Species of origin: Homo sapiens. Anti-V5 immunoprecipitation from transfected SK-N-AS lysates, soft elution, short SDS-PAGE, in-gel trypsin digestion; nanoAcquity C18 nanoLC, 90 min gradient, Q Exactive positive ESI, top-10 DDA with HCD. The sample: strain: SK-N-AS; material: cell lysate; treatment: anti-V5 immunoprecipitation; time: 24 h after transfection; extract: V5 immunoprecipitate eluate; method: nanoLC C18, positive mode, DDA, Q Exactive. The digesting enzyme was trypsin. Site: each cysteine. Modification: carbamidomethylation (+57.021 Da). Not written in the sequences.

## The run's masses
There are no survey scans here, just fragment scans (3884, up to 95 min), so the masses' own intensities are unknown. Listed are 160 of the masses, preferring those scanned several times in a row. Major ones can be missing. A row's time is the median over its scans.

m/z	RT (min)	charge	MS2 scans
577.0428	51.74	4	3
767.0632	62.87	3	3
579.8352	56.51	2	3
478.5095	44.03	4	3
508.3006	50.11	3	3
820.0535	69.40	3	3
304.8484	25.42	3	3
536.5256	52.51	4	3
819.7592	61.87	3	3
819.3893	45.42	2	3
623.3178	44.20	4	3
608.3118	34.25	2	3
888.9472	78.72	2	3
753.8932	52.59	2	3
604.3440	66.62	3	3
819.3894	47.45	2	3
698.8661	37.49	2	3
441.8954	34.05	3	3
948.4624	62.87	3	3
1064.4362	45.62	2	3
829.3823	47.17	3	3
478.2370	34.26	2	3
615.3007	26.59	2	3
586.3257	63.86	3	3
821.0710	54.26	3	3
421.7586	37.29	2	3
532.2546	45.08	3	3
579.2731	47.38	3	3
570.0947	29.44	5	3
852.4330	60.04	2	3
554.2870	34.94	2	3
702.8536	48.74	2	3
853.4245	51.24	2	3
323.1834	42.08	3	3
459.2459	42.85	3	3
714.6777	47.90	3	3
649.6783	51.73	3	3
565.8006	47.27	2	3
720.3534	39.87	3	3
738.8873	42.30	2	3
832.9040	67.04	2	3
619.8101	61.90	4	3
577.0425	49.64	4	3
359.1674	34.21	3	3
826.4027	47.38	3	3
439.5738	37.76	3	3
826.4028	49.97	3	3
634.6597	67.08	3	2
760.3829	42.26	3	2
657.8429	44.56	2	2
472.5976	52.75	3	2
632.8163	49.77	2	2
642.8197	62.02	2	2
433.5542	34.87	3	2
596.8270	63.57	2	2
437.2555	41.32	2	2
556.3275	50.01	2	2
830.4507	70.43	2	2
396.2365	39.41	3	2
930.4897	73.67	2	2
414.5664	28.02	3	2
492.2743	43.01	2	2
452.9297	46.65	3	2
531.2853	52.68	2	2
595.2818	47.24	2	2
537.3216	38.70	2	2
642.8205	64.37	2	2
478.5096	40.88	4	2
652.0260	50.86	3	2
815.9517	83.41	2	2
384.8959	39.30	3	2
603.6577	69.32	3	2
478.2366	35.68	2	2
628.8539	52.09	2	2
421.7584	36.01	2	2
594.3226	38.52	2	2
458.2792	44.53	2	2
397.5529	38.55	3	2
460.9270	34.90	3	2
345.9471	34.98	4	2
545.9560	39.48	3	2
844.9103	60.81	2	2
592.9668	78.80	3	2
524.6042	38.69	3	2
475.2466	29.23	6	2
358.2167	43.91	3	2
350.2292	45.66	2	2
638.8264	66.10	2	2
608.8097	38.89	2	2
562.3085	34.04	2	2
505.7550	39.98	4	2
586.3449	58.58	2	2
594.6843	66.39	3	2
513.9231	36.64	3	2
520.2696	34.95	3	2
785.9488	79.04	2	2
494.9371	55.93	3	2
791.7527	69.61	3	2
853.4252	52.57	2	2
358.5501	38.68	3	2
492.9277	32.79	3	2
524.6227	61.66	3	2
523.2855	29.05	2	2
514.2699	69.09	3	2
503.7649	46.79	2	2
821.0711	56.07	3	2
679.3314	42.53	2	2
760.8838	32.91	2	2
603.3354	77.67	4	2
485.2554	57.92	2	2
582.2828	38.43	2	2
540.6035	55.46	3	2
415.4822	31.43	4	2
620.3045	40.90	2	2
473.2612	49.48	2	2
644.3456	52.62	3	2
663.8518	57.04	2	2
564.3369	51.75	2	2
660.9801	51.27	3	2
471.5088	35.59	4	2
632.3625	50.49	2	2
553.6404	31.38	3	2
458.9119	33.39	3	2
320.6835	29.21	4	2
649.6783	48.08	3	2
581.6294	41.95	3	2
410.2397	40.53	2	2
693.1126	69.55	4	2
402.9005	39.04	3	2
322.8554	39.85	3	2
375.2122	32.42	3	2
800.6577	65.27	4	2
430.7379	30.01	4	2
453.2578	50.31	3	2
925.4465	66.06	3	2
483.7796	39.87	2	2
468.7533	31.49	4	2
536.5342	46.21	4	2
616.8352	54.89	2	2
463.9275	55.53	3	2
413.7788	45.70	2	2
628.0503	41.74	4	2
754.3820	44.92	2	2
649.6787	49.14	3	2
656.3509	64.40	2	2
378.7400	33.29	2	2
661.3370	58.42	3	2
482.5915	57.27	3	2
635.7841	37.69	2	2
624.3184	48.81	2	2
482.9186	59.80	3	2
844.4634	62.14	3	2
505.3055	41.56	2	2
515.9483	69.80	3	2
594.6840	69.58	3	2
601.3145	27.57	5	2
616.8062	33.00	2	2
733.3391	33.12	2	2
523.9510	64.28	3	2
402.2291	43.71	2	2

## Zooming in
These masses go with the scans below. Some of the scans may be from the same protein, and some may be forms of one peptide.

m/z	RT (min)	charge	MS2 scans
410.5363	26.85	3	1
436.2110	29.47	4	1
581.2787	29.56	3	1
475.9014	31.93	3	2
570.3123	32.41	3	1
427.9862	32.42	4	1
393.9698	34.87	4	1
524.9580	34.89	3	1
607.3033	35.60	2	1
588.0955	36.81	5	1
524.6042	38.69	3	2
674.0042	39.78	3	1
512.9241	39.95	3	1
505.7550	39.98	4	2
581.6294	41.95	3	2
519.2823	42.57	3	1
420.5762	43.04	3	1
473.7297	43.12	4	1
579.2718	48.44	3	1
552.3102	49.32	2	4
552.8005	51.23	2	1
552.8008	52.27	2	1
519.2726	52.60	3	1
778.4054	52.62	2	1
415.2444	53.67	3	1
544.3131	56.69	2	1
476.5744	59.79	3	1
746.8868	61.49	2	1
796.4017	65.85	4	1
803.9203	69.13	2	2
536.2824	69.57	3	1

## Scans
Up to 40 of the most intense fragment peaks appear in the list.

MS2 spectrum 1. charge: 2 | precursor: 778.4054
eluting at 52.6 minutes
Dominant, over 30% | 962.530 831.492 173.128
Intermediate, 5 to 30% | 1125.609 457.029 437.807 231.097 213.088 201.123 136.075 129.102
Matched peaks: y7 (831.492), y8 +M (962.530), y9 +Y (1125.609), b2 +SL (201.123), y1-18 (129.102), a2 (173.128), int(TE-18) (213.088), int(TE) (231.097), Imm-Y (136.075)
Potential peptides:
  SLTEYMQSVELKK (prob. 90%)
Protein: Kinesin heavy chain isoform 5A (KIF5A, Q12840)

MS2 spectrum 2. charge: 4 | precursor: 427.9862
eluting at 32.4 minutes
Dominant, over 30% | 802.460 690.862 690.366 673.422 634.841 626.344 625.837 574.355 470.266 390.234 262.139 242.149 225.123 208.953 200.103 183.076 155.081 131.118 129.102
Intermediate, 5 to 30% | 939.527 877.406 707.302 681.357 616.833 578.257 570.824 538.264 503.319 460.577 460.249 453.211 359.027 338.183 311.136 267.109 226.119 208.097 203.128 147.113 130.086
Matched peaks: y1 +K (147.113), y2 +D (262.139), y3 +K (390.234), y4 +L (503.319), y5 +A (574.355), y6 +V (673.422), y7 +E (802.460), y8 +H (939.527), y8(2+) (470.266), y11(2+) +ETV (634.841), b2 +LQ (242.149), y1-18 (129.102), y1-17 (130.086), y11-18(2+) (625.837), y12-17(2+) (690.366), b2-17 (225.123), int(QA) (200.103), int(HE) (267.109), int(TVH) (338.183), y11-18(2+) iso1 (626.344), y12-17(2+) iso1 (690.862)
Potential peptides:
  LQAQETVHEVALKDK (prob. 99%)
Protein: Kinesin heavy chain isoform 5A (KIF5A, Q12840)

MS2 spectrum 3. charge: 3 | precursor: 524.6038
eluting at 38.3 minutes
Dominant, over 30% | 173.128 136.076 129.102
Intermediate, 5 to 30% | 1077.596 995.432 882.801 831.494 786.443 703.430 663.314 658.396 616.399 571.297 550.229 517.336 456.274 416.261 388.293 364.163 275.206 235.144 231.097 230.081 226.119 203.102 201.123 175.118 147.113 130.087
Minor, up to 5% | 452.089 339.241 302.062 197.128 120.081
Matched peaks: y1 +K (147.113), y2 +K (275.206), y3 +L (388.293), y4 +E (517.336), y5 +V (616.399), y6 +S (703.430), y7 +Q (831.494), y9(2+) +YM[Oxidation] (571.297), b2 +SL (201.123), y1-18 (129.102), y1-17 (130.087), y9-64 (1077.596), a2 (173.128), int(TE-28) (203.102), int(TE) (231.097), Imm-Y (136.076)
Potential peptides:
  SLTEYM[Oxidation]QSVELKK (prob. 99%)
Protein: Kinesin heavy chain isoform 5A (KIF5A, Q12840)

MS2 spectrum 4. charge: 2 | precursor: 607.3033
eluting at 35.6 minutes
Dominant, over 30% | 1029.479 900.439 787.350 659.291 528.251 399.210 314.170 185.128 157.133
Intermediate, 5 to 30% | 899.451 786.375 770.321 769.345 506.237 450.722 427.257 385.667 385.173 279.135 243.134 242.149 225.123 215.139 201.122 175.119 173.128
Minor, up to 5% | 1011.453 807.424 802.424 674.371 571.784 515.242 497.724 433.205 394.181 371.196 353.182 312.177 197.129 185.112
Matched peaks: y1 +R (175.119), y2 +H (312.177), y3 +S (399.210), y4 +E (528.251), y5 +M (659.291), y6 +Q (787.350), y6(2+) (394.181), y7 +L (900.439), y7(2+) (450.722), y8 +E (1029.479), y8(2+) (515.242), y9(2+) +L (571.784), b2 +AL (185.128), b3 +E (314.170), b4 +L (427.257), y6-18 (769.345), y6-17 (770.321), y6-18(2+) (385.173), y6-17(2+) (385.667), y8-18(2+) (506.237), a2 (157.133), int(LE-28) (215.139), int(LE-18) (225.123), int(LQ) (242.149), int(LE) (243.134)
Potential peptides:
  ALELQMESHR (prob. 99%)
Protein: Kinesin heavy chain isoform 5A (KIF5A, Q12840)

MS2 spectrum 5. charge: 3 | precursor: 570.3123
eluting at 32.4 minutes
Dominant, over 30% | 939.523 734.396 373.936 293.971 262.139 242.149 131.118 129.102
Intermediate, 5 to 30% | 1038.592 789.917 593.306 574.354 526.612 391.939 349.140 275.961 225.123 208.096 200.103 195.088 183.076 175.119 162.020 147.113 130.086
Same neutral mass as scan 2, in a different charge state and at about the same time. Recurring here: that scan's b2, y1, y2, y5 and y8.
Matched peaks: y1 +K (147.113), y2 +D (262.139), y5 +ALK (574.354), y8 +HEV (939.523), y9 +V (1038.592), y13(2+) (734.396), b2 +LQ (242.149), y1-18 (129.102), y1-17 (130.086), b2-17 (225.123)
Potential peptides:
  LQAQETVHEVALKDK (prob. 90%)
Protein: Kinesin heavy chain isoform 5A (KIF5A, Q12840)

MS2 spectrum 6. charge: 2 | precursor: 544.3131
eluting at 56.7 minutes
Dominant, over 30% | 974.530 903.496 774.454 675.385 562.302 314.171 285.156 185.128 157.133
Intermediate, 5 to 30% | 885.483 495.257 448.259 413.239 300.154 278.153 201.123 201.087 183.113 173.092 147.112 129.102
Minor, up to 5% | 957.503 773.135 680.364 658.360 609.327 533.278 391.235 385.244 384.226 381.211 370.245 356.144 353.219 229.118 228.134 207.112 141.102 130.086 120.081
Matched peaks: y1 +K (147.112), y2 +M (278.153), y3 +L (391.235), y4 +G (448.259), y5 +N (562.302), y6 +L (675.385), y7 +V (774.454), y8 +E (903.496), y9 +A (974.530), b2 +IA (185.128), b3 +E (314.171), b4 +V (413.239), y1-18 (129.102), y1-17 (130.086), y6-17 (658.360), y8-18 (885.483), y9-17 (957.503), b7-17 (680.364), a2 (157.133), a4 (385.244), int(AE-28) (173.092), int(AE) (201.087), int(EV-28) (201.123), int(LN) (228.134), int(EV) (229.118), int(LNG) (285.156), int(AEV) (300.154), int(VLNG) (384.226)
Potential peptides:
  IAEVLNGLMK (prob. 99%)
Protein: Kinesin heavy chain isoform 5A (KIF5A, Q12840)

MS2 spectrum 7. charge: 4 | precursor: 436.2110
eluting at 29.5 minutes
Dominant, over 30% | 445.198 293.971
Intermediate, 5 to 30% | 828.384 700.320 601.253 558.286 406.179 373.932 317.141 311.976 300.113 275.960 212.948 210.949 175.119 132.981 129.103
Matched peaks: y1 +R (175.119), y4 +ECH (601.253), y5 +V (700.320), y6 +Q (828.384), b2 +CR (317.141), b3 +Q (445.198), b4 +L (558.286), y6-17(2+) (406.179), b2-17 (300.113)
Potential peptides:
  CRQLENLQVECHR (prob. 99%)
Protein: Kinesin heavy chain isoform 5A (KIF5A, Q12840)

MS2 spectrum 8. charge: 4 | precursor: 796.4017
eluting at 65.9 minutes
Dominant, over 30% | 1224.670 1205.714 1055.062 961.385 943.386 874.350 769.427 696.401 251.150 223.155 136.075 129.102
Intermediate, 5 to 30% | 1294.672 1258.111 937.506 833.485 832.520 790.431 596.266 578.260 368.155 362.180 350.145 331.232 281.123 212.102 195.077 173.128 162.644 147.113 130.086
Matched peaks: y1 +K (147.113), y3 +AL (331.232), y6 +HEV (696.401), y11 (1224.670), y19(2+) (1055.062), b2 +HL (251.150), b5 +EES (596.266), b7 +YD (874.350), b8 +S (961.385), y1-18 (129.102), y1-17 (130.086), b3-18 (362.180), b5-18 (578.260), b8-18 (943.386), a2 (223.155), Imm-Y (136.075)
Potential peptides:
  HLEESYDSLSDELAKLQAQETVHEVALK (prob. 90%)
Protein: Kinesin heavy chain isoform 5A (KIF5A, Q12840)

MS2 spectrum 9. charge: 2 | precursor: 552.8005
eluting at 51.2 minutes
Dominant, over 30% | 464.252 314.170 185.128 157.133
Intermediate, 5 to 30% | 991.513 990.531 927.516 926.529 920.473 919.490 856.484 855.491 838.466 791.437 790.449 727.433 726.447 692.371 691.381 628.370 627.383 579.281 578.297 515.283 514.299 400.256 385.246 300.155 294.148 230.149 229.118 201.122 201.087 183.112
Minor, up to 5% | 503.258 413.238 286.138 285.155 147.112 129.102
Against scan 6, the neutral mass is about 16.97 Da heavier. Recurring here: scan 6's b2, b3, b4 and y1. Moved by the same mass: that scan's y5 to 579.281, y7 to 791.437, y8 to 920.473, y9 to 991.513.
Matched peaks: y1 +K (147.112), y2 +M[Oxidation] (294.148), y4 +GL (464.252), y5 +N[Deamidated] (579.281), y7 +VL (791.437), y8 +E (920.473), y9 +A (991.513), b2 +IA (185.128), b3 +E (314.170), b4 +V (413.238), y1-18 (129.102), y2-64 (230.149), y4-64 (400.256), y5-64 (515.283), y7-64 (727.433), y9-64 (927.516), a2 (157.133), a4 (385.246), int(AE) (201.087), int(EV-28) (201.122), int(EV) (229.118), int(LN[Deamidated]G) (286.138), int(AEV) (300.155)
Potential peptides:
  IAEVLN[Deamidated]GLM[Oxidation]K (prob. 95%)
Protein: Kinesin heavy chain isoform 5A (KIF5A, Q12840)

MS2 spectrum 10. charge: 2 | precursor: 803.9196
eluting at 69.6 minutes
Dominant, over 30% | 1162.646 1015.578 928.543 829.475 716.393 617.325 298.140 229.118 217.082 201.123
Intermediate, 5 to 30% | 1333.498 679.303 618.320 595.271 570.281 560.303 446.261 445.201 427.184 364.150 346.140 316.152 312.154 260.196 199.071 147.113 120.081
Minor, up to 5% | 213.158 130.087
Matched peaks: y1 +K (147.113), y2 +I (260.196), y4 +GE (446.261), y5 +N (560.303), y6 +G (617.325), y7 +V (716.393), y8 +I (829.475), y9 +V (928.543), y10 +S (1015.578), y11 +F (1162.646), b2 +DL (229.118), b3 +S (316.152), y1-17 (130.087), b3-18 (298.140), b4-18 (427.184), a2 (201.123), int(SE-18) (199.071), int(VI) (213.158), int(SE) (217.082), int(SEF-18) (346.140), int(SEF) (364.150), Imm-F (120.081)
Potential peptides:
  DLSEFSVIVGNGEIK (prob. 99%)
Protein: Kinesin heavy chain isoform 5A (KIF5A, Q12840)

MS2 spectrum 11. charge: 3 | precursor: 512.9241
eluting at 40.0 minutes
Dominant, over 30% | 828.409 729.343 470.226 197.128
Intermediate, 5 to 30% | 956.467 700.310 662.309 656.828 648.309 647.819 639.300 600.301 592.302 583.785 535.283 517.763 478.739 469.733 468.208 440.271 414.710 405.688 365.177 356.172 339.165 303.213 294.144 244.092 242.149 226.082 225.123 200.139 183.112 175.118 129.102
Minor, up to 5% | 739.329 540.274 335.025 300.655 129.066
Matched peaks: y2 +RK (303.213), y3 +H (440.271), y4 +C (600.301), y4(2+) (300.655), y5 +E (729.343), y5(2+) (365.177), y6 +V (828.409), y6(2+) (414.710), y7 +Q (956.467), y7(2+) (478.739), y8(2+) +L (535.283), y9(2+) +N (592.302), y10(2+) +E (656.828), b2 +[Gln->pyro-Glu]-QL (225.123), b4 +EN (468.208), y1-18 (129.102), y5-18(2+) (356.172), y7-18(2+) (469.733), y7-17(2+) (470.226), y9-17(2+) (583.785), y10-18(2+) (647.819), y10-17(2+) (648.309), a2 (197.128), int(EN-18) (226.082), int(LQ) (242.149), int(EN) (244.092)
Potential peptides:
  [Gln->pyro-Glu]-QLENLQVECHRK (prob. 99%)
Protein: Kinesin heavy chain isoform 5A (KIF5A, Q12840)

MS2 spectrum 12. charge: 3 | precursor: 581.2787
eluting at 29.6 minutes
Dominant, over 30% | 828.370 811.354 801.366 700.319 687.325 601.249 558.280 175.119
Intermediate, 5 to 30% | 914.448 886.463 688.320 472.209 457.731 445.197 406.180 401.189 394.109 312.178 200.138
The same neutral mass as scan 7, at another charge and at about the same time. Shared peaks include that scan's b3, b4, y1, y4, y5 and y6.
Matched peaks: y1 +R (175.119), y2 +H (312.178), y3 +C (472.209), y4 +E (601.249), y5 +V (700.319), y6 +Q (828.370), b3 +CRQ (445.197), b4 +L (558.280), b5 +E (687.325), b6 +N (801.366), b6(2+) (401.189), b7 +L (914.448), b7(2+) (457.731), y6-17 (811.354), y6-17(2+) (406.180)
Potential peptides:
  CRQLENLQVECHR (prob. 99%)
Protein: Kinesin heavy chain isoform 5A (KIF5A, Q12840)

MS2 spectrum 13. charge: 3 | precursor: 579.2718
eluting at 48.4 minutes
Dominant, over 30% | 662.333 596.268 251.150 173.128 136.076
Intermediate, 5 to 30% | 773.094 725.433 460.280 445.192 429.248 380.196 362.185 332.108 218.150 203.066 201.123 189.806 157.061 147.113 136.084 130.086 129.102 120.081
Against scan 8, the neutral mass is about 1446.78 Da lighter. Shared peaks include that scan's b2, b5 and y1.
Matched peaks: y1 +K (147.113), y2 +A (218.150), y4 +EL (460.280), y6 +SD (662.333), b2 +HL (251.150), b3 +E (380.196), b5 +ES (596.268), y1-18 (129.102), y1-17 (130.086), y2-17 (201.123), b3-18 (362.185), int(DS) (203.066), int(SDE) (332.108), int(LSDE) (445.192), Imm-Y (136.076)
Potential peptides:
  HLEESYDSLSDELAK (prob. 99%)
Protein: Kinesin heavy chain isoform 5A (KIF5A, Q12840)

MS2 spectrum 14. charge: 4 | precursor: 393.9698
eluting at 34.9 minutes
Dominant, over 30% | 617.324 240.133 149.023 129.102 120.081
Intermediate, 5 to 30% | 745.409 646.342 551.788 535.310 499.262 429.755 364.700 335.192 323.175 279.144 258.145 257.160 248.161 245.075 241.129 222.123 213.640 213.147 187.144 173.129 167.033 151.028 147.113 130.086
Matched peaks: y1 +K (147.113), y5 (617.324), y7(2+) +LK (429.755), y9(2+) +DE (551.788), b2 +QK (257.160), y1-18 (129.102), y1-17 (130.086), y2-17 (258.145), y6-17(2+) (364.700), b2-17 (240.133), b2-18(2+) (120.081)
Potential peptides:
  QKTIDELKDLNQK (prob. 99%)
Protein: Kinesin heavy chain isoform 5A (KIF5A, Q12840)

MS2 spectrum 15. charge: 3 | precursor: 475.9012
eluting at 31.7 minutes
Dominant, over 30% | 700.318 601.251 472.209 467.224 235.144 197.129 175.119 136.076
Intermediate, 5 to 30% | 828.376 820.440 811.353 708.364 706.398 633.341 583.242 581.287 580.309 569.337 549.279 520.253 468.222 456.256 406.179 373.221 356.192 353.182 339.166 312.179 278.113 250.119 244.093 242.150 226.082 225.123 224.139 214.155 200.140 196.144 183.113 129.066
Relative to scan 12, this peptide measures about 316.13 Da lighter. The peaks in common include scan 12's y1, y2, y3, y4, y5 and y6. Moved by the same mass: scan 12's b4 to 242.150 (b2 here).
Matched peaks: y1 +R (175.119), y2 +H (312.179), y3 +C (472.209), y4 +E (601.251), y5 +V (700.318), y6 +Q (828.376), b2 +QL (242.150), y4-18 (583.242), y6-17 (811.353), y6-17(2+) (406.179), b2-18 (224.139), b2-17 (225.123), b3-18 (353.182), b4-18 (467.224), b5-18 (580.309), b5-17 (581.287), b6-18 (708.364), a2 (214.155), int(EN-18) (226.082), int(EN) (244.093), int(NLQ) (356.192)
Potential peptides:
  QLENLQVECHR (prob. 99%)
Protein: Kinesin heavy chain isoform 5A (KIF5A, Q12840)

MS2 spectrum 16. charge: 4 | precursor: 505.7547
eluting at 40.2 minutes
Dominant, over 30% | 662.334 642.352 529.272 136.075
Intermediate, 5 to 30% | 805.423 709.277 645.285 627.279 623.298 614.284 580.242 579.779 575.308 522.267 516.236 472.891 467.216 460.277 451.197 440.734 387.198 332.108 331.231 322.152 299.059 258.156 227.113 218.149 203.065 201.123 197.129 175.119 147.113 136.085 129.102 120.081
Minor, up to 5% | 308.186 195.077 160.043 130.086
Relative to scan 13, the neutral mass is about 284.20 Da heavier. Shared peaks include that scan's y1, y2, y4 and y6.
Matched peaks: y1 +K (147.113), y2 +A (218.149), y3 +L (331.231), y4 +E (460.277), y5 +D (575.308), y6 +S (662.334), y11(2+) (614.284), b7(2+) (440.734), b8(2+) +Y (522.267), b9(2+) +D (579.779), b10(2+) +S (623.298), y1-18 (129.102), y1-17 (130.086), y2-17 (201.123), int(DS) (203.065), int(SDE) (332.108), Imm-Y (136.075)
Potential peptides:
  KRHLEESYDSLSDELAK (prob. 99%)
Protein: Kinesin heavy chain isoform 5A (KIF5A, Q12840)
Likely co-fragmented peptide: SRLGDLYEEEM[Oxidation]R/3 at m/z 505.24, with y1 (175.119), y2 (322.152), y3 (451.197), b5 (529.272), y4 (580.242), b6 (642.352), y5 (709.277), b7 (805.423)

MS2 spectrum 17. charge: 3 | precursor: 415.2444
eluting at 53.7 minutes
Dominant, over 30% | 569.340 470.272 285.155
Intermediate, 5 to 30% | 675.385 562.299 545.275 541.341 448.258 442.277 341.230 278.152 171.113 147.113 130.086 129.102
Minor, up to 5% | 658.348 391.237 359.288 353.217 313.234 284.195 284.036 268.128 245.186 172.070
Relative to scan 6, this peptide measures about 156.10 Da heavier. The peaks in common include scan 6's y1, y2, y3, y4, y5 and y6. Shifted by that mass: scan 6's b2 to 341.230 (b3 here), b3 to 470.272 (b4 here), b4 to 569.340 (b5 here).
Matched peaks: y1 +K (147.113), y2 +M (278.152), y3 +L (391.237), y4 +G (448.258), y5 +N (562.299), y6 +L (675.385), b3 +RIA (341.230), b4 +E (470.272), b5 +V (569.340), y1-18 (129.102), y1-17 (130.086), y5-17 (545.275), a3 (313.234), a4 (442.277), a5 (541.341), int(GL) (171.113), int(NG) (172.070), int(LNG) (285.155)
Potential peptides:
  RIAEVLNGLMK (prob. 99%)
Protein: Kinesin heavy chain isoform 5A (KIF5A, Q12840)

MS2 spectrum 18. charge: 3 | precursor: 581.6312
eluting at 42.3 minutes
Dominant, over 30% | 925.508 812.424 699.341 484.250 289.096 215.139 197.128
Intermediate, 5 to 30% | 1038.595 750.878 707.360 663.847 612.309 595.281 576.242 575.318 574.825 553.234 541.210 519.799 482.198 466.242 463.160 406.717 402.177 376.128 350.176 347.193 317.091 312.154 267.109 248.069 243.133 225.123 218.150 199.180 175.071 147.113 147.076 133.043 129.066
Matched peaks: y1 +K (147.113), y2 +A (218.150), y3 +E (347.193), y4 +H (484.250), y5 +Q (612.309), y6 +S (699.341), y6(2+) (350.176), y7 +I (812.424), y7(2+) (406.717), y8 +L (925.508), y9 +L (1038.595), y9(2+) (519.799), y11(2+) +CQ (663.847), y12(2+) +S (707.360), y13(2+) +S (750.878), b2 +EL (243.133), y4-18 (466.242), y5-17 (595.281), y10-18(2+) (574.825), y10-17(2+) (575.318), b2-18 (225.123), b3-18 (312.154), a2 (215.139), int(SS-28) (147.076), int(SS) (175.071), int(SC) (248.069), int(HE) (267.109), int(CQ) (289.096), int(SCQ) (376.128), int(CQL) (402.177), int(SSCQ) (463.160), int(SQHE) (482.198), Imm-C(cam) (133.043)
Potential peptides:
  ELSSCQLLISQHEAK (prob. 99%)
Protein: Kinesin heavy chain isoform 5A (KIF5A, Q12840)

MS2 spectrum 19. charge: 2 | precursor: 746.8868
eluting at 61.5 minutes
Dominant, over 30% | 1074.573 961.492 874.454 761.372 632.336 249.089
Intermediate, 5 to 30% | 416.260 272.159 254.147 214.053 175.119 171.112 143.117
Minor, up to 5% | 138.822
Matched peaks: y1 +R (175.119), y3 +LQ (416.260), y5 +SE (632.336), y6 +E (761.372), y7 +L (874.454), y8 +S (961.492), y9 +L (1074.573), b2 +VA (171.112), b3 +T (272.159), b3-18 (254.147), a2 (143.117), int(TM[Oxidation]) (249.089)
Potential peptides:
  VATM[Oxidation]LSLESELQR (prob. 99%)
Protein: Kinesin heavy chain isoform 5A (KIF5A, Q12840)

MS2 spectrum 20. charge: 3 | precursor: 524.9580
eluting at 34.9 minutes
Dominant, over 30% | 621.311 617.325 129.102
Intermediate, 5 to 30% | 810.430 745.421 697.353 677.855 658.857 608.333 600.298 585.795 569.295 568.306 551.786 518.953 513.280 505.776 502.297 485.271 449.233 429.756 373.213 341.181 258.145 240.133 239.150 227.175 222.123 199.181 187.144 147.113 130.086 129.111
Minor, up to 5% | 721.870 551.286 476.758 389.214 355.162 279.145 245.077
Same neutral mass as scan 14, at another charge and at about the same time. The peaks in common include that scan's y1, y5, y7(2+) and y9(2+).
Matched peaks: y1 +K (147.113), y3 +NQ (389.214), y4 +L (502.297), y5 +D (617.325), y6 +K (745.421), y6(2+) (373.213), y7(2+) +L (429.756), y9(2+) +DE (551.786), y10(2+) +I (608.333), y11(2+) +T (658.857), y1-18 (129.102), y1-17 (130.086), y2-17 (258.145), y4-17 (485.271), y5-17 (600.298), b2-18 (239.150), b2-17 (240.133), b3-17 (341.181), b5-18 (568.306), b5-17 (569.295), b6-18 (697.353), b7-18 (810.430), precursor-18(3+) (518.953), int(DE) (245.077)
Potential peptides:
  QKTIDELKDLNQK (prob. 99%)
Protein: Kinesin heavy chain isoform 5A (KIF5A, Q12840)

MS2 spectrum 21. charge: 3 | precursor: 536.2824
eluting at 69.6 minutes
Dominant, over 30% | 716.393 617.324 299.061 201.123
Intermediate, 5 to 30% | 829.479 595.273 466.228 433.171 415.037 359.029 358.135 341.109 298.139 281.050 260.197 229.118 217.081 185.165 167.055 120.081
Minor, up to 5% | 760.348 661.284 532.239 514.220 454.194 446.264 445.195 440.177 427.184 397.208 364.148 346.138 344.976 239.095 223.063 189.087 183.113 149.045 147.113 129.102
Same neutral mass as scan 10, in a different charge state and at about the same time. Shared peaks include that scan's b2, y1, y2, y4, y6, y7 and y8.
Matched peaks: y1 +K (147.113), y2 +I (260.197), y4 +GE (446.264), y6 +GN (617.324), y7 +V (716.393), y8 +I (829.479), b2 +DL (229.118), b4 +SE (445.195), y1-18 (129.102), b3-18 (298.139), b4-18 (427.184), b6-18 (661.284), b7-18 (760.348), a2 (201.123), int(SE-28) (189.087), int(SE) (217.081), int(SEF-18) (346.138), int(GNGE) (358.135), int(SEF) (364.148), Imm-F (120.081)
Potential peptides:
  DLSEFSVIVGNGEIK (prob. 99%)
Protein: Kinesin heavy chain isoform 5A (KIF5A, Q12840)

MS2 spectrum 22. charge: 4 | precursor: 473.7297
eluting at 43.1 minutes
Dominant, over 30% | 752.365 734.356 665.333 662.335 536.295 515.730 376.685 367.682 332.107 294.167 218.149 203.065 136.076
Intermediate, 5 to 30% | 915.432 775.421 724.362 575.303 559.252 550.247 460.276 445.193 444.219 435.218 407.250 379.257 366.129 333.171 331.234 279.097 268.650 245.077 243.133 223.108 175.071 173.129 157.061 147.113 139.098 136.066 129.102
Relative to scan 16, this peptide measures about 128.10 Da lighter. Recurring here: scan 16's y1, y2, y3, y4, y5 and y6. Moved by the same mass, divided by the ion's charge: scan 16's b7(2+) to 376.685 (b6(2+) here), b9(2+) to 515.730 (b8(2+) here), b10(2+) to 559.252 (b9(2+) here).
Matched peaks: y1 +K (147.113), y2 +A (218.149), y3 +L (331.234), y4 +E (460.276), y5 +D (575.303), y6 +S (662.335), y7 +L (775.421), b2 +RH (294.167), b3 +L (407.250), b4 +E (536.295), b4(2+) (268.650), b5 +E (665.333), b5(2+) (333.171), b6 +S (752.365), b6(2+) (376.685), b7 +Y (915.432), b8(2+) +D (515.730), b9(2+) +S (559.252), y1-18 (129.102), b6-18 (734.356), b6-18(2+) (367.682), b9-18(2+) (550.247), a3 (379.257), int(DS-28) (175.071), int(DS) (203.065), int(LE) (243.133), int(DE) (245.077), int(YD) (279.097), int(SDE) (332.107), int(SYD) (366.129), int(LSDE) (445.193), Imm-Y (136.076)
Potential peptides:
  RHLEESYDSLSDELAK (prob. 99%)
Protein: Kinesin heavy chain isoform 5A (KIF5A, Q12840)

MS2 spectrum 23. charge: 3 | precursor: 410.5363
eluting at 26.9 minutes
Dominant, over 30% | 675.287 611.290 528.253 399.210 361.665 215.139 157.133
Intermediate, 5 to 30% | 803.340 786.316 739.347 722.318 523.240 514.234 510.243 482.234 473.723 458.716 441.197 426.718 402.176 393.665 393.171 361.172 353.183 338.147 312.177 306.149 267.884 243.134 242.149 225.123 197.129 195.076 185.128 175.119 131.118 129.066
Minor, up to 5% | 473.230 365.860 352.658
Relative to scan 4, this peptide measures about 16.00 Da heavier. Recurring here: scan 4's b2, y1, y2, y3 and y4. Shifted by that mass, divided by the ion's charge: scan 4's y5 to 675.287, y6 to 803.340, y6(2+) to 402.176, y7(2+) to 458.716, y8(2+) to 523.240.
Matched peaks: y1 +R (175.119), y2 +H (312.177), y3 +S (399.210), y4 +E (528.253), y5 +M[Oxidation] (675.287), y5(2+) (338.147), y6 +Q (803.340), y6(2+) (402.176), y7(2+) +L (458.716), y7(3+) (306.149), y8(2+) +E (523.240), b2 +AL (185.128), y4-18 (510.243), y5-64 (611.290), y6-64 (739.347), y6-17 (786.316), y6-18(2+) (393.171), y6-17(2+) (393.665), y7-64(2+) (426.718), y8-18(2+) (514.234), a2 (157.133), int(LE-28) (215.139), int(LE-18) (225.123), int(LQ) (242.149), int(LE) (243.134)
Potential peptides:
  ALELQM[Oxidation]ESHR (prob. 99%)
Protein: Kinesin heavy chain isoform 5A (KIF5A, Q12840)

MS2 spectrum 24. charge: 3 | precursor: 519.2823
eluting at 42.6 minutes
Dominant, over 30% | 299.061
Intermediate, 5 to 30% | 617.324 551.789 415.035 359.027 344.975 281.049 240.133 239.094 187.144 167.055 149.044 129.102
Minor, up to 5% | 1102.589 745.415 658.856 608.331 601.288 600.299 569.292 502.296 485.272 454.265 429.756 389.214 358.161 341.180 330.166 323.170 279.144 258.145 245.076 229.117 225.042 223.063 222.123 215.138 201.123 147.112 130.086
Against scan 14, this peptide measures about 17.03 Da lighter. Shared peaks include that scan's y1, y5, y7(2+) and y9(2+). Shifted by that mass: that scan's b2 to 240.133.
Matched peaks: y1 +K (147.112), y3 +NQ (389.214), y4 +L (502.296), y5 +D (617.324), y6 +K (745.415), y7(2+) +L (429.756), y9(2+) +DE (551.789), y10(2+) +I (608.331), y11(2+) +T (658.856), b2 +[Gln->pyro-Glu]-QK (240.133), b3 +T (341.180), b4 +I (454.265), b5 +D (569.292), y1-18 (129.102), y1-17 (130.086), y2-17 (258.145), y4-17 (485.272), y5-17 (600.299), b2-18 (222.123), b3-18 (323.170), int(TID) (330.166), int(IDE) (358.161)
Potential peptides:
  [Gln->pyro-Glu]-QKTIDELKDLNQK (prob. 99%)
Protein: Kinesin heavy chain isoform 5A (KIF5A, Q12840)

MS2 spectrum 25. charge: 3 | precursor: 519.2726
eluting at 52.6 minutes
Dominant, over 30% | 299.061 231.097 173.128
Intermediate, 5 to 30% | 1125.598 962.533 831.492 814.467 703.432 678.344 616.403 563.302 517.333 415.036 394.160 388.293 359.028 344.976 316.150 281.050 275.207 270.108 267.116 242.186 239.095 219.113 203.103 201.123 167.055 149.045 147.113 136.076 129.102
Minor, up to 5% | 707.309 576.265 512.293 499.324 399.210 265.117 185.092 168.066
The same neutral mass as scan 1, in a different charge state and at about the same time. Recurring here: scan 1's b2, y7, y8 and y9.
Matched peaks: y1 +K (147.113), y2 +K (275.207), y3 +L (388.293), y4 +E (517.333), y5 +V (616.403), y6 +S (703.432), y7 +Q (831.492), y8 +M (962.533), y9 +Y (1125.598), y9(2+) (563.302), y11(2+) +TE (678.344), b2 +SL (201.123), y1-18 (129.102), y4-18 (499.324), y7-17 (814.467), b5-18 (576.265), b6-18 (707.309), a2 (173.128), int(TE-28) (203.103), int(TE) (231.097), int(LK) (242.186), int(SVE) (316.150), int(TEY) (394.160), Imm-Y (136.076)
Potential peptides:
  SLTEYMQSVELKK (prob. 99%)
Protein: Kinesin heavy chain isoform 5A (KIF5A, Q12840)

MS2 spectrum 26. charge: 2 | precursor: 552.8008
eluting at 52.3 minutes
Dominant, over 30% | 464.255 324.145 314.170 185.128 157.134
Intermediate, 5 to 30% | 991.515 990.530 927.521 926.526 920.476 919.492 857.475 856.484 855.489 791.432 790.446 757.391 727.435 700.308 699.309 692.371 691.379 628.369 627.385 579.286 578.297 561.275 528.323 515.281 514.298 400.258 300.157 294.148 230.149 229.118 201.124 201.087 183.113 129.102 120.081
Same precursor as scan 9. Recurring here: scan 9's b2, b3, y2, y4, y5, y7, y8 and y9.
Matched peaks: y2 +M[Oxidation]K (294.148), y4 +GL (464.255), y5 +N[Deamidated] (579.286), y6 +L (692.371), y7 +V (791.432), y8 +E (920.476), y9 +A (991.515), b2 +IA (185.128), b3 +E (314.170), y1-18 (129.102), y2-64 (230.149), y4-64 (400.258), y5-64 (515.281), y6-64 (628.369), y7-64 (727.435), y9-64 (927.521), a2 (157.134), int(AE) (201.087), int(EV-28) (201.124), int(EV) (229.118), int(AEV) (300.157)
Potential peptides:
  IAEVLN[Deamidated]GLM[Oxidation]K (prob. 75%)
  other (prob. 25%)
Protein: Kinesin heavy chain isoform 5A (KIF5A, Q12840), if the peptide is right

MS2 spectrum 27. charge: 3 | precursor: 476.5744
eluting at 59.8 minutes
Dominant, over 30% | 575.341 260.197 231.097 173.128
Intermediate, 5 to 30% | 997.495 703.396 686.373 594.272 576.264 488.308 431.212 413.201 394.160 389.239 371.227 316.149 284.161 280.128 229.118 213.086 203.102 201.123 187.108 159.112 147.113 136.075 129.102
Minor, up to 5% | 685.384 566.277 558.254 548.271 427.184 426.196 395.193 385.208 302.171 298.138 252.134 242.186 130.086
Against scan 25, this peptide measures about 128.09 Da lighter. Shared peaks include scan 25's b2 and y1. Moved by the same mass: scan 25's y3 to 260.197 (y2 here), y4 to 389.239 (y3 here), y5 to 488.308 (y4 here), y6 to 575.341 (y5 here), y7 to 703.396 (y6 here).
Matched peaks: y1 +K (147.113), y2 +L (260.197), y3 +E (389.239), y4 +V (488.308), y5 +S (575.341), y6 +Q (703.396), y8 +YM (997.495), b2 +SL (201.123), b3 +T (302.171), b4 +E (431.212), b5 +Y (594.272), y1-18 (129.102), y1-17 (130.086), y2-18 (242.186), y3-18 (371.227), y6-18 (685.384), y6-17 (686.373), b3-18 (284.161), b4-18 (413.201), b5-18 (576.264), a2 (173.128), int(SV-28) (159.112), int(SV) (187.108), int(TE-28) (203.102), int(TE-18) (213.086), int(VE) (229.118), int(TE) (231.097), int(SVE-18) (298.138), int(SVE) (316.149), int(TEY) (394.160), Imm-Y (136.075)
Potential peptides:
  SLTEYMQSVELK (prob. 99%)
Protein: Kinesin heavy chain isoform 5A (KIF5A, Q12840)

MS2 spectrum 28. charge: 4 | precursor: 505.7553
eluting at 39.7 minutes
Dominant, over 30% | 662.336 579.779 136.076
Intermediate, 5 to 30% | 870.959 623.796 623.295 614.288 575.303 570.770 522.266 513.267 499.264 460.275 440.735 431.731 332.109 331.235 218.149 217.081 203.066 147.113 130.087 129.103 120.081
The same precursor as scan 16. Shared peaks include scan 16's b10(2+), y1, y2, y3, y4, y5, y6 and y11(2+).
Matched peaks: y1 +K (147.113), y2 +A (218.149), y3 +L (331.235), y4 +E (460.275), y5 +D (575.303), y6 +S (662.336), y8(2+) +SL (431.731), y10(2+) +YD (570.770), y11(2+) +S (614.288), b7(2+) (440.735), b8(2+) +Y (522.266), b9(2+) +D (579.779), b10(2+) +S (623.295), y1-18 (129.103), y1-17 (130.087), int(DS) (203.066), int(ES) (217.081), int(SDE) (332.109), Imm-Y (136.076), b10(2+) iso1 (623.796)
Potential peptides:
  KRHLEESYDSLSDELAK (prob. 99%)
Protein: Kinesin heavy chain isoform 5A (KIF5A, Q12840)

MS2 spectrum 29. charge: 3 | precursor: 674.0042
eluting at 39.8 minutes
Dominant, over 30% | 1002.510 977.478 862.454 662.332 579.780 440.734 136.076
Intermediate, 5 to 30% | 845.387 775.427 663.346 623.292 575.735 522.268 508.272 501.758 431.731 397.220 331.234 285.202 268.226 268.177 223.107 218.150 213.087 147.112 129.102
The same neutral mass as scan 16, at another charge and at about the same time. Recurring here: that scan's b7(2+), b8(2+), b9(2+), b10(2+), y1, y2, y3 and y6.
Matched peaks: y1 +K (147.112), y2 +A (218.150), y3 +L (331.234), y6 +SDE (662.332), y7 +L (775.427), y8 +S (862.454), y8(2+) (431.731), y9 +D (977.478), b2 +KR (285.202), b4(2+) +HL (268.177), b6(2+) +EE (397.220), b7(2+) +S (440.734), b8(2+) +Y (522.268), b9(2+) +D (579.780), b10(2+) +S (623.292), b14(2+) (845.387), y1-18 (129.102), Imm-Y (136.076)
Potential peptides:
  KRHLEESYDSLSDELAK (prob. 99%)
Protein: Kinesin heavy chain isoform 5A (KIF5A, Q12840)

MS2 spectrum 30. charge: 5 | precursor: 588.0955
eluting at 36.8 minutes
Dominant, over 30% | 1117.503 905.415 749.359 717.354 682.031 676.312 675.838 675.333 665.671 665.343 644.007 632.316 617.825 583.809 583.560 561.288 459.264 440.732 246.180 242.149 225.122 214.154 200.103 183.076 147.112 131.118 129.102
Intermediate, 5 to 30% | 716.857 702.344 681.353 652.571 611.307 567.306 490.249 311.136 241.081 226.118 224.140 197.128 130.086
Matched peaks: y1 +K (147.112), y2 +V (246.180), y4 +DE (490.249), y5 +A (561.288), y6 +D (676.312), y8 +TQ (905.415), y10 +PD (1117.503), b2 +LQ (242.149), y1-18 (129.102), y1-17 (130.086), b2-18 (224.140), b2-17 (225.122), a2 (214.154)
Potential peptides:
  LQAQETVHEVALKDKEPDTQDADEVK (prob. 90%)
Protein: Kinesin heavy chain isoform 5A (KIF5A, Q12840)

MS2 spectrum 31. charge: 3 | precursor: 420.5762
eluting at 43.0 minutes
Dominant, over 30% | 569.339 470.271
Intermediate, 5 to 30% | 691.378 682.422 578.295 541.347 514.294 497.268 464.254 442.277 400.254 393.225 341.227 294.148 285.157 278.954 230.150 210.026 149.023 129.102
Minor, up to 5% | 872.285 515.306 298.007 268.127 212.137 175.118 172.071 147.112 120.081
Compared with scan 17, the neutral mass is about 16.00 Da heavier. Shared peaks include scan 17's b3, b4, b5 and y1. Moved by the same mass: that scan's y2 to 294.148, y4 to 464.254, y5 to 578.295, y6 to 691.378.
Matched peaks: y1 +K (147.112), y2 +M[Oxidation] (294.148), y4 +GL (464.254), y5 +N (578.295), y6 +L (691.378), b3 +RIA (341.227), b4 +E (470.271), b5 +V (569.339), b6 +L (682.422), y1-18 (129.102), y2-64 (230.150), y4-64 (400.254), y5-64 (514.294), a4 (442.277), a5 (541.347), int(NG) (172.071), int(LNG) (285.157)
Potential peptides:
  RIAEVLNGLM[Oxidation]K (prob. 99%)
Protein: Kinesin heavy chain isoform 5A (KIF5A, Q12840)

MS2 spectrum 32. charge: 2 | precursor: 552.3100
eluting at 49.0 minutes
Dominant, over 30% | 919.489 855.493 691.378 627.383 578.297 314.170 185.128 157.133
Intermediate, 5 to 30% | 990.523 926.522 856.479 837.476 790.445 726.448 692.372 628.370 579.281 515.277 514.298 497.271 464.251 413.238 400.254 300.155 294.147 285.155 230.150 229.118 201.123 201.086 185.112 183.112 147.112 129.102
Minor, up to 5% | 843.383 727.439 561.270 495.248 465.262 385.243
Compared with scan 9, the neutral mass is about 0.98 Da lighter. Shared peaks include that scan's b2, b3, b4, y1, y2 and y4. Moved by the same mass: scan 9's y5 to 578.297, y7 to 790.445, y8 to 919.489, y9 to 990.523.
Matched peaks: y1 +K (147.112), y2 +M[Oxidation] (294.147), y4 +GL (464.251), y5 +N (578.297), y6 +L (691.378), y7 +V (790.445), y8 +E (919.489), y9 +A (990.523), b2 +IA (185.128), b3 +E (314.170), b4 +V (413.238), y1-18 (129.102), y2-64 (230.150), y4-64 (400.254), y5-64 (514.298), y5-17 (561.270), y6-64 (627.383), y7-64 (726.448), y8-64 (855.493), y9-64 (926.522), a2 (157.133), a4 (385.243), int(AE) (201.086), int(EV-28) (201.123), int(EV) (229.118), int(LNG) (285.155), int(AEV) (300.155)
Potential peptides:
  IAEVLNGLM[Oxidation]K (prob. 99%)
Protein: Kinesin heavy chain isoform 5A (KIF5A, Q12840)

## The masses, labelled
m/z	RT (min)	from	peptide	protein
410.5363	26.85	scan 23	ALELQM[Oxidation]ESHR	KIF5A
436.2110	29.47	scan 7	CRQLENLQVECHR	KIF5A
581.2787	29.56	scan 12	CRQLENLQVECHR	KIF5A
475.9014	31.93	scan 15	QLENLQVECHR	KIF5A
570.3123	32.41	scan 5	LQAQETVHEVALKDK	KIF5A
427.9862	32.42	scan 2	LQAQETVHEVALKDK	KIF5A
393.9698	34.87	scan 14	QKTIDELKDLNQK	KIF5A
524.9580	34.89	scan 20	QKTIDELKDLNQK	KIF5A
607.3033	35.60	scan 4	ALELQMESHR	KIF5A
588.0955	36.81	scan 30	LQAQETVHEVALKDKEPDTQDADEVK	KIF5A
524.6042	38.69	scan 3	SLTEYM[Oxidation]QSVELKK	KIF5A
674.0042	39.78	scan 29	KRHLEESYDSLSDELAK	KIF5A
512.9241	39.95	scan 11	[Gln->pyro-Glu]-QLENLQVECHRK	KIF5A
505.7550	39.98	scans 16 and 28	KRHLEESYDSLSDELAK	KIF5A
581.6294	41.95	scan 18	ELSSCQLLISQHEAK	KIF5A
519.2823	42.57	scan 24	[Gln->pyro-Glu]-QKTIDELKDLNQK	KIF5A
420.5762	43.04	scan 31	RIAEVLNGLM[Oxidation]K	KIF5A
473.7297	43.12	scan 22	RHLEESYDSLSDELAK	KIF5A
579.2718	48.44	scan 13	HLEESYDSLSDELAK	KIF5A
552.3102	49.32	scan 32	IAEVLNGLM[Oxidation]K	KIF5A
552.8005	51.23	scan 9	IAEVLN[Deamidated]GLM[Oxidation]K	KIF5A
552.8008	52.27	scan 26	IAEVLN[Deamidated]GLM[Oxidation]K (uncertain)	KIF5A, if the peptide is right
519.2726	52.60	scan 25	SLTEYMQSVELKK	KIF5A
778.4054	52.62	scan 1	SLTEYMQSVELKK	KIF5A
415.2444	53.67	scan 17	RIAEVLNGLMK	KIF5A
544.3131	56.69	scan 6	IAEVLNGLMK	KIF5A
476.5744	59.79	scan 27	SLTEYMQSVELK	KIF5A
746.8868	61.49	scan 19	VATM[Oxidation]LSLESELQR	KIF5A
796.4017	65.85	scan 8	HLEESYDSLSDELAKLQAQETVHEVALK	KIF5A
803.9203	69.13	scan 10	DLSEFSVIVGNGEIK	KIF5A
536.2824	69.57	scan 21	DLSEFSVIVGNGEIK	KIF5A

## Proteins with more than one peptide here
- Scans 1, 2, 3, 4, 5, 6, 7, 8, 9, 10, 11, 12, 13, 14, 15, 16, 17, 18, 19, 20, 21, 22, 23, 24, 25, 27, 28, 29, 30, 31 and 32: 18 peptides of Kinesin heavy chain isoform 5A (KIF5A, Q12840). These scans cover residues 523-535, 546-571, 605-618, 625-639, 642-696, 698-707 and 725-737 of its 1032 residues. Scan 26 may belong here too.